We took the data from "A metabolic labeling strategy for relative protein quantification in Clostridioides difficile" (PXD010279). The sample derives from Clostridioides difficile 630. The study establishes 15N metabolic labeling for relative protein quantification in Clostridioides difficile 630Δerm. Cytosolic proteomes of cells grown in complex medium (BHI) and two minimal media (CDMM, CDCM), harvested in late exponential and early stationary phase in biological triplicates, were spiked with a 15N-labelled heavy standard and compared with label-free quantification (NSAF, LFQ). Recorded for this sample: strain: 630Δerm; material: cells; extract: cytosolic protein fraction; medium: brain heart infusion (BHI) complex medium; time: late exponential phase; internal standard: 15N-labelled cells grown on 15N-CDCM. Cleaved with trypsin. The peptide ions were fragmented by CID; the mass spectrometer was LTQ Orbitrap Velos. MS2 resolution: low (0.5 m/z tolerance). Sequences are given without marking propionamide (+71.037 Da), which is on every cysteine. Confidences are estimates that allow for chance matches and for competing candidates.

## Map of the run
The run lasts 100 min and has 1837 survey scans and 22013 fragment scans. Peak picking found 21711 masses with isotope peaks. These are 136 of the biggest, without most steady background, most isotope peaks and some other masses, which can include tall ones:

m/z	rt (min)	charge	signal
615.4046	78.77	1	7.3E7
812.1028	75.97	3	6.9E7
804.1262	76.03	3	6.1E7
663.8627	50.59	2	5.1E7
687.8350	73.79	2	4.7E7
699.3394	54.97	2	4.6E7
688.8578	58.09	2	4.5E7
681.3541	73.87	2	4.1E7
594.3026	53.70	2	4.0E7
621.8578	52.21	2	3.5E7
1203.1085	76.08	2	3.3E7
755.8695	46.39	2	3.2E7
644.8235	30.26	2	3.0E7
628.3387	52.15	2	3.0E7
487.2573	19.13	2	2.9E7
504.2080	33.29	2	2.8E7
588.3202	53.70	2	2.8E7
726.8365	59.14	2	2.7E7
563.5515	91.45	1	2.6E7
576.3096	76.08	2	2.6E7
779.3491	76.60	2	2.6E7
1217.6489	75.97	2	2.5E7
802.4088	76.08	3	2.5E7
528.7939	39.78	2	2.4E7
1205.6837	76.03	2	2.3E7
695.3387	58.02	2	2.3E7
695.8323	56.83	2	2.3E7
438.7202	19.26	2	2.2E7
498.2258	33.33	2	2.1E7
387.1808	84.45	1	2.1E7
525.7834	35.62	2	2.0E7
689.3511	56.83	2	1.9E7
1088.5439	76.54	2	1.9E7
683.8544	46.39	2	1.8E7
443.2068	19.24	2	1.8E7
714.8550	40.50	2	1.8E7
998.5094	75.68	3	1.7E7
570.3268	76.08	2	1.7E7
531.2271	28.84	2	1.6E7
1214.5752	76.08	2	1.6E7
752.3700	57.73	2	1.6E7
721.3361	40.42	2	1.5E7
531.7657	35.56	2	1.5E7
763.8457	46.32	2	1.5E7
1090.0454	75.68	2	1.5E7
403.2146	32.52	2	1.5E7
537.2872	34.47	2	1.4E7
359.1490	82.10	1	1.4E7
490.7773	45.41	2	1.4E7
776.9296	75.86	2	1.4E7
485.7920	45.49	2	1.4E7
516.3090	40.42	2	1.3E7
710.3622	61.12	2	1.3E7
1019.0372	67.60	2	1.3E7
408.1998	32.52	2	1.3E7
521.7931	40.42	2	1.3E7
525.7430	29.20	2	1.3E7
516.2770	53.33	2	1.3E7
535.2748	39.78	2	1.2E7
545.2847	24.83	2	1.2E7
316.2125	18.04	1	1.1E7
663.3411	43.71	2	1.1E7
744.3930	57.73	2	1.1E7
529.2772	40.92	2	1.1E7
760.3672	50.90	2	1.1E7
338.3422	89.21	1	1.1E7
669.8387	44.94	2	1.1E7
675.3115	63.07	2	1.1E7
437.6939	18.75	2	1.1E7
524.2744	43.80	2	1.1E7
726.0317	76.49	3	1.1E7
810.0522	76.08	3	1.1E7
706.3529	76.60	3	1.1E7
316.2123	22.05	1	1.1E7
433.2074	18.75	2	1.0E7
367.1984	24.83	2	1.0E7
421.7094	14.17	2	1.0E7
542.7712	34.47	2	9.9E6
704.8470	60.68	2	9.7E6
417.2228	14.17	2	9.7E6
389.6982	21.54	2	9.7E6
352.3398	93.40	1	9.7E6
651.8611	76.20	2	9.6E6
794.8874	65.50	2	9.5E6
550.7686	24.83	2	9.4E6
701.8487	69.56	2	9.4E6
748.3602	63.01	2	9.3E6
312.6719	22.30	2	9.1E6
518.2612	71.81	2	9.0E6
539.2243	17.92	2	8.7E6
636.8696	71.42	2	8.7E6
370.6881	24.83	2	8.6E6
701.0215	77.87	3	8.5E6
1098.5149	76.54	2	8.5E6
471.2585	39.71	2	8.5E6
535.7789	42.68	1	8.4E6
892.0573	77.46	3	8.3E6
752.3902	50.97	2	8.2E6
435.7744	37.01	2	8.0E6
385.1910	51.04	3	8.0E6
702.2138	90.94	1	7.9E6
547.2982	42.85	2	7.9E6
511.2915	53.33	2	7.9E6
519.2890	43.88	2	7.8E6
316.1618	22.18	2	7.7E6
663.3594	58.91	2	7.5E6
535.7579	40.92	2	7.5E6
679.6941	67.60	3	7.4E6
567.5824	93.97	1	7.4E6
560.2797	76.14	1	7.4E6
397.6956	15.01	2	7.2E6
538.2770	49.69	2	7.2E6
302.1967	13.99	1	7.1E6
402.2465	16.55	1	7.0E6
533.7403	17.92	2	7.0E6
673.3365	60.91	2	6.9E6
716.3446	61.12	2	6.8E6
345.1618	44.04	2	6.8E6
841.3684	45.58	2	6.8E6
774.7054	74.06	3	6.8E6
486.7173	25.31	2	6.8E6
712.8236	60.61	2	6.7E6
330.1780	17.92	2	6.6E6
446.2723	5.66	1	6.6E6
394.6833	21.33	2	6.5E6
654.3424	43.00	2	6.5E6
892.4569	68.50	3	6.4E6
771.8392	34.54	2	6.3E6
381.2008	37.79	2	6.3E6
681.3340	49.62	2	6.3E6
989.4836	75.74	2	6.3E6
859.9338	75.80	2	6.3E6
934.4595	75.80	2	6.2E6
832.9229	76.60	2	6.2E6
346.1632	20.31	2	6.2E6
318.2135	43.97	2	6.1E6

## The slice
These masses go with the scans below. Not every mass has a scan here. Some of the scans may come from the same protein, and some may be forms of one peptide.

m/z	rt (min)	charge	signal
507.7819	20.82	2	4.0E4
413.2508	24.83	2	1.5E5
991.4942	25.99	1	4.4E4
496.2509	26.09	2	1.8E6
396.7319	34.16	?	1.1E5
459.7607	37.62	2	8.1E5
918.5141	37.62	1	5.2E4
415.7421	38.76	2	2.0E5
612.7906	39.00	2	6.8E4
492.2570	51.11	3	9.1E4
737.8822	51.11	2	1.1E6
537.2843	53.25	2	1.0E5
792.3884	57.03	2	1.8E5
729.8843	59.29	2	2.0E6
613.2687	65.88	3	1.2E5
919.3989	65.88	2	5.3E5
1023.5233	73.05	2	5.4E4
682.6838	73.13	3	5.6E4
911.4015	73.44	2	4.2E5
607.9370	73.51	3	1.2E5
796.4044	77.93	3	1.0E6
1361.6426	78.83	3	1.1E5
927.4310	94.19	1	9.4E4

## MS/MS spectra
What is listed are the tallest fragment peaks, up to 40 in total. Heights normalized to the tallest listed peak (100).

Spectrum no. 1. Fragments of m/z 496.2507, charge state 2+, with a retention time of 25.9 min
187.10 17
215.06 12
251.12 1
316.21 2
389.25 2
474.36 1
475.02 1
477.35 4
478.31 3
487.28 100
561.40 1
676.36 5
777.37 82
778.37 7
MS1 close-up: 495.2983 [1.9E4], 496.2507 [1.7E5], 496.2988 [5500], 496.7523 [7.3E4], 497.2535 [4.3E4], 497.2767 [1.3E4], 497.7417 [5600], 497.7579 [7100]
Peptide call: TLTDEDVAK
Assignment confidence: 0.90
Lower-ranked matches: none found
From: Phenylalanine--tRNA ligase beta subunit (pheT, Q189P6)
Fragment matches: 676.36 -> y6+, 777.37 -> y7+, 215.06 -> b2+, 316.21 -> b3+, 187.10 -> a2+, 487.28 -> p-H2O++, 778.37 -> y7+ 13C

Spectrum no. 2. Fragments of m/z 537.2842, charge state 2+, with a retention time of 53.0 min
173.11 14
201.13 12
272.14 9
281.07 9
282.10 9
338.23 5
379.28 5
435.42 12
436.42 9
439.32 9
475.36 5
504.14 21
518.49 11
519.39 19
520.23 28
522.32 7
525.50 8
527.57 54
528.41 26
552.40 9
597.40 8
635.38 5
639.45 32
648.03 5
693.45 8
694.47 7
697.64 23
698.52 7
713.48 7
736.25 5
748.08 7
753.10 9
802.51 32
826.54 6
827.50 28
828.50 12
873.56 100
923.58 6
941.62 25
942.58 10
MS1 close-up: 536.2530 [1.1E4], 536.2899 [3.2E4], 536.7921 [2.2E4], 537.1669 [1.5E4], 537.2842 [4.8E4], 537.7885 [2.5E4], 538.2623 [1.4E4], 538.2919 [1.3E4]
Peptide call: SIAYSITYR
Assignment confidence: 0.99
Lower-ranked matches: none found
From: Phenylalanine--tRNA ligase beta subunit (pheT, Q189P6)
Fragment matches: 338.23 -> y2+, 439.32 -> y3+, 552.40 -> y4+, 639.45 -> y5+, 802.51 -> y6+, 873.56 -> y7+, 201.13 -> b2+, 272.14 -> b3+, 435.42 -> b4+, 522.32 -> b5+, 635.38 -> b6+, 173.11 -> a2+

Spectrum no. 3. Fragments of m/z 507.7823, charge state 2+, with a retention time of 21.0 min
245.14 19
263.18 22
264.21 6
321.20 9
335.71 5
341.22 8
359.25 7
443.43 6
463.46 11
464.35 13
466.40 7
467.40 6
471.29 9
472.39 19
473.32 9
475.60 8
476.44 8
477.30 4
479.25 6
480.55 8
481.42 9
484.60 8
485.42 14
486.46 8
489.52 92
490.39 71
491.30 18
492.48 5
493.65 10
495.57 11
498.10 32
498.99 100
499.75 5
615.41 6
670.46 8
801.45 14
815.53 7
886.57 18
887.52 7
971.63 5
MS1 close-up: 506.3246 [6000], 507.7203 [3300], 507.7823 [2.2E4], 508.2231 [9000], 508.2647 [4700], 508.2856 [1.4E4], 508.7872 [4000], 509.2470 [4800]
Peptide call: not identified

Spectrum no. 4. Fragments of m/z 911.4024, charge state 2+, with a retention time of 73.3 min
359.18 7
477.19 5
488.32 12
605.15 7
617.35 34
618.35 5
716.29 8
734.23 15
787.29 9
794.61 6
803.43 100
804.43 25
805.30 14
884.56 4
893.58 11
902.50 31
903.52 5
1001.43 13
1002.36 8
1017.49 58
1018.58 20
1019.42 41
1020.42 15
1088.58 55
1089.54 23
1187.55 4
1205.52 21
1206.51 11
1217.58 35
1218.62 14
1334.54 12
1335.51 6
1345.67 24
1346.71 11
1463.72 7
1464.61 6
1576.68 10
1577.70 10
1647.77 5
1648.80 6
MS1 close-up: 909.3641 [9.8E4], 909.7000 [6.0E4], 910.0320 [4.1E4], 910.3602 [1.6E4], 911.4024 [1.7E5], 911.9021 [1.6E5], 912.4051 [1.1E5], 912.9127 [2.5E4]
Peptide call: TDMEQEADVWEEIAR
Assignment confidence: 0.99
Lower-ranked matches: none found
From: Phenylalanine--tRNA ligase beta subunit (pheT, Q189P6)
Fragment matches: 359.18 -> y3+, 488.32 -> y4+, 617.35 -> y5+, 803.43 -> y6+, 1017.49 -> y8+, 1088.58 -> y9+, 1217.58 -> y10+, 1345.67 -> y11+, 477.19 -> b4+, 605.15 -> b5+, 734.23 -> b6+, 1019.42 -> b9+, 1205.52 -> b10+, 1334.54 -> b11+, 1463.72 -> b12+, 1576.68 -> b13+, 1647.77 -> b14+, 884.56 -> y7-H2O+, 794.61 -> y13-H2O++, 716.29 -> b6-H2O+, 787.29 -> b7-H2O+, 1001.43 -> b9-H2O+, 1187.55 -> b10-H2O+, 618.35 -> y5+ 13C, 804.43 -> y6+ 13C, 1018.58 -> y8+ 13C, 1020.42 -> b9+ 13C, 1089.54 -> y9+ 13C, 1206.51 -> b10+ 13C, 1218.62 -> y10+ 13C, 1335.51 -> b11+ 13C, 1346.71 -> y11+ 13C, 1464.61 -> b12+ 13C, 1577.70 -> b13+ 13C, 1648.80 -> b14+ 13C

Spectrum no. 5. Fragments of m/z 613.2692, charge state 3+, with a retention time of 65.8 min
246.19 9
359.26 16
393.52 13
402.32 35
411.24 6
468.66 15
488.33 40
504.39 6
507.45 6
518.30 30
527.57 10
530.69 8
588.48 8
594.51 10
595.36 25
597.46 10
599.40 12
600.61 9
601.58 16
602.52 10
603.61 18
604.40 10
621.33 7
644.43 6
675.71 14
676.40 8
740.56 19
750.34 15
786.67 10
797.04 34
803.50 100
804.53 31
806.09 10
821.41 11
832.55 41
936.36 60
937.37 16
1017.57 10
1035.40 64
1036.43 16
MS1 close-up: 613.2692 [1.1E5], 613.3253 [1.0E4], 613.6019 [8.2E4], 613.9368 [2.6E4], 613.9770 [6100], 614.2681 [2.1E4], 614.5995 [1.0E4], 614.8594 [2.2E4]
Compared with scan 4, this peptide measures about 16.00 Da heavier. Recurring here: that scan's y3+, y4+, y6+ and y8+. Shifted by that mass: scan 4's b5+ to 621.33, b6+ to 750.34, b9+ to 1035.40.
Peptide call: TDM[+15.9949]EQEADVWEEIAR
Assignment confidence: 0.99
Lower-ranked matches: none found
From: Phenylalanine--tRNA ligase beta subunit (pheT, Q189P6)
Fragment matches: 246.19 -> y2+, 359.26 -> y3+, 488.33 -> y4+, 803.50 -> y6+, 1017.57 -> y8+, 621.33 -> b5+, 750.34 -> b6+, 821.41 -> b7+, 411.24 -> b7++, 936.36 -> b8+, 468.66 -> b8++, 1035.40 -> b9+, 518.30 -> b9++, 675.71 -> b11++, 740.56 -> b12++, 797.04 -> b13++, 832.55 -> b14++, 599.40 -> y5-H2O+, 402.32 -> b7-H2O++ or y6++, 804.53 -> y6+ 13C, 937.37 -> b8+ 13C, 1036.43 -> b9+ 13C

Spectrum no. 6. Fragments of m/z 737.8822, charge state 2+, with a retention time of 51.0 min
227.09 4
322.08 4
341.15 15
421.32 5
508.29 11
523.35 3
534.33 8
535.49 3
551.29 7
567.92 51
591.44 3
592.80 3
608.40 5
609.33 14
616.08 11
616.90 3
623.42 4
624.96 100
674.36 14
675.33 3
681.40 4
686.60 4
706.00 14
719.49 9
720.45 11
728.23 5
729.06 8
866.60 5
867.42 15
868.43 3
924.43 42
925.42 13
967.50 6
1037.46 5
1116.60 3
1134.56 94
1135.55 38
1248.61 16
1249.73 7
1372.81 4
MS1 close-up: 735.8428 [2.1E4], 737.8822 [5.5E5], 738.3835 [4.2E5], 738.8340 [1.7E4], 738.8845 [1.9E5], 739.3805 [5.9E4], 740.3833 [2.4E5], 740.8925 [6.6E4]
Peptide call: LLNPLGEETSVM[+15.9949]R
Assignment confidence: 0.99
Lower-ranked matches: none found
From: Phenylalanine--tRNA ligase beta subunit (pheT, Q189P6)
Fragment matches: 322.08 -> y2+, 508.29 -> y4+, 609.33 -> y5+, 867.42 -> y7+, 924.43 -> y8+, 1134.56 -> y10+, 567.92 -> y10++, 1248.61 -> y11+, 624.96 -> y11++, 681.40 -> y12++, 227.09 -> b2+, 341.15 -> b3+, 551.29 -> b5+, 608.40 -> b6+, 866.60 -> b8+, 967.50 -> b9+, 1116.60 -> y10-H2O+, 616.08 -> y11-H2O++, 534.33 -> b5-NH3+, 719.49 -> b7-H2O+, 720.45 -> b7-NH3+, 523.35 -> a5+, 729.06 -> p-H2O++, 535.49 -> b5-NH3+ 13C, 868.43 -> y7+ 13C, 925.42 -> y8+ 13C, 1135.55 -> y10+ 13C, 1249.73 -> y11+ 13C

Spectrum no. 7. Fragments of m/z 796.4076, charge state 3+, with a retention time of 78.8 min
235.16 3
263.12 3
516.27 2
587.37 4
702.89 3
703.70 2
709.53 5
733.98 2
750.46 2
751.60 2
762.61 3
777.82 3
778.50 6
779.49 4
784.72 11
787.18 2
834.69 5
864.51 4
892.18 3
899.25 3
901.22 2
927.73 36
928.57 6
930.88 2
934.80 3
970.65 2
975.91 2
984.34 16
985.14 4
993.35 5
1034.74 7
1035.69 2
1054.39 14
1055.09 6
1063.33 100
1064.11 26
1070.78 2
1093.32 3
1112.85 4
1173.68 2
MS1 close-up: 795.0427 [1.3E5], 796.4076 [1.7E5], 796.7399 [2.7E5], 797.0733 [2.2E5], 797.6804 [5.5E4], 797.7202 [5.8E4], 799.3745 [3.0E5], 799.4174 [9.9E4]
Peptide call: YVGTLGELHPDVIENYNLGQR
Assignment confidence: 0.99
Lower-ranked matches: none found
From: Phenylalanine--tRNA ligase beta subunit (pheT, Q189P6)
Fragment matches: 587.37 -> y5+, 750.46 -> y6+, 864.51 -> y7+, 993.35 -> y8+, 709.53 -> y12++, 834.69 -> y14++, 899.25 -> y15++, 927.73 -> y16++, 984.34 -> y17++, 1063.33 -> y19++, 1112.85 -> y20++, 263.12 -> b2+, 970.65 -> b9+, 762.61 -> b14++, 1054.39 -> y19-H2O++, 516.27 -> b5-H2O+, 235.16 -> a2+

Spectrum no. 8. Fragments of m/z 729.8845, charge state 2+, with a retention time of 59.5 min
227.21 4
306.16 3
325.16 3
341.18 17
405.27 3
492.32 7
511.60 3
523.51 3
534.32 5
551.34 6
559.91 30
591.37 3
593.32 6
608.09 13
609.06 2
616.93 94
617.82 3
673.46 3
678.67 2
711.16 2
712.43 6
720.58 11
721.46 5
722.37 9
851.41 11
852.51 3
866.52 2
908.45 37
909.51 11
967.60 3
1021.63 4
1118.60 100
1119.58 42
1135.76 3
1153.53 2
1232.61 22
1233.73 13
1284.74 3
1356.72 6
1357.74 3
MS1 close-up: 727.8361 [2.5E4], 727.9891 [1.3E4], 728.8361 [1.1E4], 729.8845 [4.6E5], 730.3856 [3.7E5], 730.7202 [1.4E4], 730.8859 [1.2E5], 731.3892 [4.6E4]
Compared with scan 6, the neutral mass is about 16.00 Da lighter. Shared peaks include that scan's b2+, b3+, b5+, b8+ and b9+. Moved by the same mass: scan 6's y2+ to 306.16, y4+ to 492.32, y5+ to 593.32, y7+ to 851.41, y8+ to 908.45.
Peptide call: LLNPLGEETSVMR
Assignment confidence: 0.99
Lower-ranked matches: none found
From: Phenylalanine--tRNA ligase beta subunit (pheT, Q189P6)
Fragment matches: 306.16 -> y2+, 405.27 -> y3+, 492.32 -> y4+, 593.32 -> y5+, 722.37 -> y6+, 851.41 -> y7+, 908.45 -> y8+, 1021.63 -> y9+, 1118.60 -> y10+, 559.91 -> y10++, 1232.61 -> y11+, 616.93 -> y11++, 673.46 -> y12++, 227.21 -> b2+, 341.18 -> b3+, 551.34 -> b5+, 866.52 -> b8+, 967.60 -> b9+, 1153.53 -> b11+, 1284.74 -> b12+, 608.09 -> y11-H2O++, 534.32 -> b5-NH3+, 591.37 -> b6-NH3+, 1135.76 -> b11-H2O+, 523.51 -> a5+, 852.51 -> y7+ 13C, 909.51 -> y8+ 13C, 1119.58 -> y10+ 13C, 1233.73 -> y11+ 13C

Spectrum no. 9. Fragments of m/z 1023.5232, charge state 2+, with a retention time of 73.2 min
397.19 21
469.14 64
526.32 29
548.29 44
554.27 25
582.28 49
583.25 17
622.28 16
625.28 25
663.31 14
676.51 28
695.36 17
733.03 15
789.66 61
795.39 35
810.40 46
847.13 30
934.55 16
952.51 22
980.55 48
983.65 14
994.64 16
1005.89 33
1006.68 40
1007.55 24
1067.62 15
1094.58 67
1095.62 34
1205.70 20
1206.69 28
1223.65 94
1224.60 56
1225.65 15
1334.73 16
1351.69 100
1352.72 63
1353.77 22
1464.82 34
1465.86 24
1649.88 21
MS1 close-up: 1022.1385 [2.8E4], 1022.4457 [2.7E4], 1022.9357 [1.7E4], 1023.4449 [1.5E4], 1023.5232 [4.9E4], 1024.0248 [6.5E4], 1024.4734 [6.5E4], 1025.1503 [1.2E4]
Peptide call: [-17.0265]-QIEDIIKENGQGLVESYK
Assignment confidence: 0.99
Lower-ranked matches: none found
From: Phenylalanine--tRNA ligase beta subunit (pheT, Q189P6)
Fragment matches: 397.19 -> y3+, 526.32 -> y4+, 625.28 -> y5+, 795.39 -> y7+, 980.55 -> y9+, 1094.58 -> y10+, 1223.65 -> y11+, 1351.69 -> y12+, 676.51 -> y12++, 1464.82 -> y13+, 733.03 -> y13++, 789.66 -> y14++, 847.13 -> y15++, 469.14 -> b4+, 582.28 -> b5+, 695.36 -> b6+, 952.51 -> b8+, 1649.88 -> b15+, 1334.73 -> y12-NH3+, 934.55 -> b8-H2O+, 554.27 -> a5+, 583.25 -> b5+ 13C, 1095.62 -> y10+ 13C, 1224.60 -> y11+ 13C, 1352.72 -> y12+ 13C, 1465.86 -> y13+ 13C

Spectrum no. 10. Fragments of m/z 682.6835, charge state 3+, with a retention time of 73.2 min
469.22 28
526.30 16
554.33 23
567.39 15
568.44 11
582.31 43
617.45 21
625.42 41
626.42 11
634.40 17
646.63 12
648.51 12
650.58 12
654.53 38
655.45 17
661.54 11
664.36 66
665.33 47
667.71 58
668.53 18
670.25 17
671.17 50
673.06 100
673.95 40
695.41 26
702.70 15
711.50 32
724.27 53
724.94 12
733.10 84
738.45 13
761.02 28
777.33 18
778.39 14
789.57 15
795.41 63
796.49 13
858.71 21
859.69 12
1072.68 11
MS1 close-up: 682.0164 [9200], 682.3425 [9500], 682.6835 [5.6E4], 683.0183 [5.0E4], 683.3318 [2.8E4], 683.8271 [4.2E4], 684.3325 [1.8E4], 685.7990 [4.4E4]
Same neutral mass as scan 9, at another charge and at about the same time. Shared peaks include scan 9's b4+, b5+, b6+, y4+, y5+, y7+, y13++ and y14++.
Peptide call: [-17.0265]-QIEDIIKENGQGLVESYK
Assignment confidence: 0.90
Lower-ranked matches: none found
From: Phenylalanine--tRNA ligase beta subunit (pheT, Q189P6)
Fragment matches: 526.30 -> y4+, 625.42 -> y5+, 738.45 -> y6+, 795.41 -> y7+, 733.10 -> y13++, 789.57 -> y14++, 469.22 -> b4+, 582.31 -> b5+, 695.41 -> b6+, 711.50 -> b13++, 761.02 -> b14++, 617.45 -> b11-H2O++, 796.49 -> y7+ 13C

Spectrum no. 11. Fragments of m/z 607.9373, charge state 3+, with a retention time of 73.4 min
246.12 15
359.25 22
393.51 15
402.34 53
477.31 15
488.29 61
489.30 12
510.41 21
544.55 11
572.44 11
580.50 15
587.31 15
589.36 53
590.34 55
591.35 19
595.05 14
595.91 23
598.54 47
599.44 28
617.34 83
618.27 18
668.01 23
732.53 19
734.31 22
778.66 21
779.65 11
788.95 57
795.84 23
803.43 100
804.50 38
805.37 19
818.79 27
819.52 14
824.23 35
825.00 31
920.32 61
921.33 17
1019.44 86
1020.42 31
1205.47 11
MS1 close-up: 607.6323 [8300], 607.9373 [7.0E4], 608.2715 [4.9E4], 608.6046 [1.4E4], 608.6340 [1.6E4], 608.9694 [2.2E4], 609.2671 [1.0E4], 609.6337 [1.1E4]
The same neutral mass as scan 4, in a different charge state and at about the same time. The peaks in common include that scan's b4+, b6+, b9+, b10+, y3+, y4+, y5+ and y6+.
Peptide call: TDMEQEADVWEEIAR
Assignment confidence: 0.99
Lower-ranked matches: none found
From: Phenylalanine--tRNA ligase beta subunit (pheT, Q189P6)
Fragment matches: 246.12 -> y2+, 359.25 -> y3+, 488.29 -> y4+, 617.34 -> y5+, 803.43 -> y6+, 402.34 -> y6++, 477.31 -> b4+, 734.31 -> b6+, 920.32 -> b8+, 1019.44 -> b9+, 510.41 -> b9++, 1205.47 -> b10+, 668.01 -> b11++, 732.53 -> b12++, 788.95 -> b13++, 824.23 -> b14++, 587.31 -> b5-H2O+, 489.30 -> y4+ 13C, 618.27 -> y5+ 13C, 804.50 -> y6+ 13C, 921.33 -> b8+ 13C, 1020.42 -> b9+ 13C

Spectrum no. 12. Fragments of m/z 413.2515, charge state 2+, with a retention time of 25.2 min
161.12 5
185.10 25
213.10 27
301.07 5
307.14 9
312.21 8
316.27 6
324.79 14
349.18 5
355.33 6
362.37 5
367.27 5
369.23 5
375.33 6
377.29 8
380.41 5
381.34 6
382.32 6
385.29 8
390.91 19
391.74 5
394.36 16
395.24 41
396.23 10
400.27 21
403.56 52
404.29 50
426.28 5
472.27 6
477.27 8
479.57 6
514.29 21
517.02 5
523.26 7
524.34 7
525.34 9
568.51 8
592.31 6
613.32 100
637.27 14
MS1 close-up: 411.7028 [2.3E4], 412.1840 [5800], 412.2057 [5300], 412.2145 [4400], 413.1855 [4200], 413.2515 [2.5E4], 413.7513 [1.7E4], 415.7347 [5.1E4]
Peptide call: LVVNPQR
Assignment confidence: 0.95
Lower-ranked matches: none found
From: Phenylalanine--tRNA ligase beta subunit (pheT, Q189P6)
Fragment matches: 400.27 -> y3+, 514.29 -> y4+, 613.32 -> y5+, 307.14 -> y5++, 213.10 -> b2+, 312.21 -> b3+, 426.28 -> b4+, 523.26 -> b5+, 185.10 -> a2+, 404.29 -> p-H2O++

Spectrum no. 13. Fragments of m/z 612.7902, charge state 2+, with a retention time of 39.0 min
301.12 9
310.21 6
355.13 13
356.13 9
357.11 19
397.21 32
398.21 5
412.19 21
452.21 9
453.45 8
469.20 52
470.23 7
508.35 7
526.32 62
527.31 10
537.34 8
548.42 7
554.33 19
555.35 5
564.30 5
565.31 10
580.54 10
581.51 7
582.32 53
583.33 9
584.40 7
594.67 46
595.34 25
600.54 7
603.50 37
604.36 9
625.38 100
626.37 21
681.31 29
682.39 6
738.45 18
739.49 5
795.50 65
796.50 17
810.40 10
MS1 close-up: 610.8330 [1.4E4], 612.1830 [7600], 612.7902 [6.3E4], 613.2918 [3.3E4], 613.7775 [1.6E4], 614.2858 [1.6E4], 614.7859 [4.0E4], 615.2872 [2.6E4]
Compared with scan 10, the neutral mass is about 821.46 Da lighter. Recurring here: that scan's y4+, y5+, y6+ and y7+.
Peptide call: EN[+0.9840]GQGLVESYK
Assignment confidence: 0.95
Lower-ranked matches: none found
From: Phenylalanine--tRNA ligase beta subunit (pheT, Q189P6)
Fragment matches: 310.21 -> y2+, 397.21 -> y3+, 526.32 -> y4+, 625.38 -> y5+, 738.45 -> y6+, 795.50 -> y7+, 548.42 -> y10++, 508.35 -> y4-H2O+, 412.19 -> b4-H2O+, 469.20 -> b5-H2O+, 582.32 -> b6-H2O+, 681.31 -> b7-H2O+, 810.40 -> b8-H2O+, 603.50 -> p-H2O++, 398.21 -> y3+ 13C, 527.31 -> y4+ 13C, 626.37 -> y5+ 13C, 739.49 -> y6+ 13C, 796.50 -> y7+ 13C

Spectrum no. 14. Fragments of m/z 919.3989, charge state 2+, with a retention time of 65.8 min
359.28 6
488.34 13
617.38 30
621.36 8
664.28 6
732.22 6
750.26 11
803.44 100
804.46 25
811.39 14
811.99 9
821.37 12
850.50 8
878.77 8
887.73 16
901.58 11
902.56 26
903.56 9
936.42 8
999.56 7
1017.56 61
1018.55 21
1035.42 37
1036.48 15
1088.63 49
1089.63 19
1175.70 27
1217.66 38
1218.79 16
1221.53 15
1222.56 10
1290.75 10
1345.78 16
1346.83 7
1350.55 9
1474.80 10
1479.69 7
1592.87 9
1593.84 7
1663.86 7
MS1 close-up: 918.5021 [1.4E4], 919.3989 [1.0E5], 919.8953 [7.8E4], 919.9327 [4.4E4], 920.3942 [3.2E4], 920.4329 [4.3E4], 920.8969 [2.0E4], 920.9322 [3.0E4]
The same neutral mass as scan 5, in a different charge state and at about the same time. The peaks in common include that scan's b6+, b7+, b8+, b9+, y3+, y4+, y6+ and y8+.
Peptide call: TDM[+15.9949]EQEADVWEEIAR
Assignment confidence: 0.99
Lower-ranked matches: none found
From: Phenylalanine--tRNA ligase beta subunit (pheT, Q189P6)
Fragment matches: 359.28 -> y3+, 488.34 -> y4+, 617.38 -> y5+, 803.44 -> y6+, 902.56 -> y7+, 1017.56 -> y8+, 1088.63 -> y9+, 1217.66 -> y10+, 1345.78 -> y11+, 1474.80 -> y12+, 811.39 -> y13++, 621.36 -> b5+, 750.26 -> b6+, 821.37 -> b7+, 936.42 -> b8+, 1035.42 -> b9+, 1221.53 -> b10+, 1350.55 -> b11+, 1479.69 -> b12+, 1592.87 -> b13+, 1663.86 -> b14+, 999.56 -> y8-H2O+, 664.28 -> y11-H2O++, 732.22 -> b6-H2O+, 804.46 -> y6+ 13C, 903.56 -> y7+ 13C, 1018.55 -> y8+ 13C, 1036.48 -> b9+ 13C, 1089.63 -> y9+ 13C, 1218.79 -> y10+ 13C, 1222.56 -> b10+ 13C, 1346.83 -> y11+ 13C, 1593.84 -> b13+ 13C

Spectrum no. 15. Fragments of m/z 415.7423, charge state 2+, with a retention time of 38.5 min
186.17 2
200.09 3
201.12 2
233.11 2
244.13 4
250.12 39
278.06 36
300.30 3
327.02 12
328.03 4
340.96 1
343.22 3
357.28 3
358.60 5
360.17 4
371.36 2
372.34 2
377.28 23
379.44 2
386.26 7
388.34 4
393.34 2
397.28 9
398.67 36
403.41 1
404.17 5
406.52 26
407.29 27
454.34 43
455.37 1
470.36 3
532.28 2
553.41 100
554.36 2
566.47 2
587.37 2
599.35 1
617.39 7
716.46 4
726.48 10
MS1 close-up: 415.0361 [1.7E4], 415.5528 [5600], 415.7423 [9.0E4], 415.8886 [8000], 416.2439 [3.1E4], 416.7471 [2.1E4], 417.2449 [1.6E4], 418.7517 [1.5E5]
Peptide call: NYVPLPK
Assignment confidence: 0.99
Lower-ranked matches: none found
From: Phenylalanine--tRNA ligase beta subunit (pheT, Q189P6)
Fragment matches: 244.13 -> y2+, 357.28 -> y3+, 454.34 -> y4+, 553.41 -> y5+, 716.46 -> y6+, 278.06 -> b2+, 377.28 -> b3+, 587.37 -> b5+, 360.17 -> b3-NH3+, 250.12 -> a2+, 406.52 -> p-H2O++, 455.37 -> y4+ 13C, 554.36 -> y5+ 13C

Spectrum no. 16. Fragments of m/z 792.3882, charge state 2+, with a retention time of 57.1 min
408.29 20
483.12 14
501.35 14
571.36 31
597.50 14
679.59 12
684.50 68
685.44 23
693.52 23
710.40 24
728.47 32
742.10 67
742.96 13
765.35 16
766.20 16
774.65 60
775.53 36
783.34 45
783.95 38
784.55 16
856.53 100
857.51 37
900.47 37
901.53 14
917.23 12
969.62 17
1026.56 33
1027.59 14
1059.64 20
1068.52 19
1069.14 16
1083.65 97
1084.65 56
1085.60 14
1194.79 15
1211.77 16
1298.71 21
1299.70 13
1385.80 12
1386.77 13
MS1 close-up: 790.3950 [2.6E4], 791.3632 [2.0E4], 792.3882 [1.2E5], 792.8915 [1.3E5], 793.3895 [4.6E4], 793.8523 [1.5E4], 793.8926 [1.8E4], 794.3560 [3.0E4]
Peptide call: unknown

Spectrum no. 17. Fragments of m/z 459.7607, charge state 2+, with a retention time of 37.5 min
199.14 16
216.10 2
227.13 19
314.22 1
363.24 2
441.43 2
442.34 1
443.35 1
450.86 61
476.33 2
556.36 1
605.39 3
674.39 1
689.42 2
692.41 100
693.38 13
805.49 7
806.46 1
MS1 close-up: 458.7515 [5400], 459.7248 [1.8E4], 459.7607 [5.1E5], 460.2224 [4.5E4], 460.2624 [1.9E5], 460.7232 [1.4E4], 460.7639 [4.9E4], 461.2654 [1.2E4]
Peptide call: ILSELSEK
Assignment confidence: 0.99
Lower-ranked matches: none found
From: Phenylalanine--tRNA ligase beta subunit (pheT, Q189P6)
Fragment matches: 363.24 -> y3+, 605.39 -> y5+, 692.41 -> y6+, 805.49 -> y7+, 227.13 -> b2+, 314.22 -> b3+, 443.35 -> b4+, 556.36 -> b5+, 674.39 -> y6-H2O+, 199.14 -> a2+, 450.86 -> p-H2O++, 693.38 -> y6+ 13C, 806.46 -> y7+ 13C

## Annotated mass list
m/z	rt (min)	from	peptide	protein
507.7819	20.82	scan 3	unlabelled	-
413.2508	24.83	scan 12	LVVNPQR	pheT
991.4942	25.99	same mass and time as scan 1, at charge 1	TLTDEDVAK	pheT
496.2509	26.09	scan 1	TLTDEDVAK	pheT
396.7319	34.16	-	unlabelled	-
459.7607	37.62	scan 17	ILSELSEK	pheT
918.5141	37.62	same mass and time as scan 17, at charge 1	ILSELSEK	pheT
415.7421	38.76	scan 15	NYVPLPK	pheT
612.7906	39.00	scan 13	EN[+0.9840]GQGLVESYK	pheT
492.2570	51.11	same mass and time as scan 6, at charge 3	LLNPLGEETSVM[+15.9949]R	pheT
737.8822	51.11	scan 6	LLNPLGEETSVM[+15.9949]R	pheT
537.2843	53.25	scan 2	SIAYSITYR	pheT
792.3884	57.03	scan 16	unlabelled	-
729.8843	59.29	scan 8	LLNPLGEETSVMR	pheT
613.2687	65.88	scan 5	TDM[+15.9949]EQEADVWEEIAR	pheT
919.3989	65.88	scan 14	TDM[+15.9949]EQEADVWEEIAR	pheT
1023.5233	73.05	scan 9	[-17.0265]-QIEDIIKENGQGLVESYK	pheT
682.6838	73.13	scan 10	[-17.0265]-QIEDIIKENGQGLVESYK	pheT
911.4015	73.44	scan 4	TDMEQEADVWEEIAR	pheT
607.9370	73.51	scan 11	TDMEQEADVWEEIAR	pheT
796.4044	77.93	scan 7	YVGTLGELHPDVIENYNLGQR	pheT
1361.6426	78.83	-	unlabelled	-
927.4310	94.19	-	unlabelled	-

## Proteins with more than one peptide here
- Scans 1, 2, 4, 5, 6, 7, 8, 9, 10, 11, 12, 13, 14, 15 and 17: 10 peptides of Phenylalanine--tRNA ligase beta subunit (pheT, Q189P6). These scans cover residues 412-418, 460-474, 545-557, 657-677, 697-703, 723-740, 756-764, 769-777 and 782-789 of its 797 residues.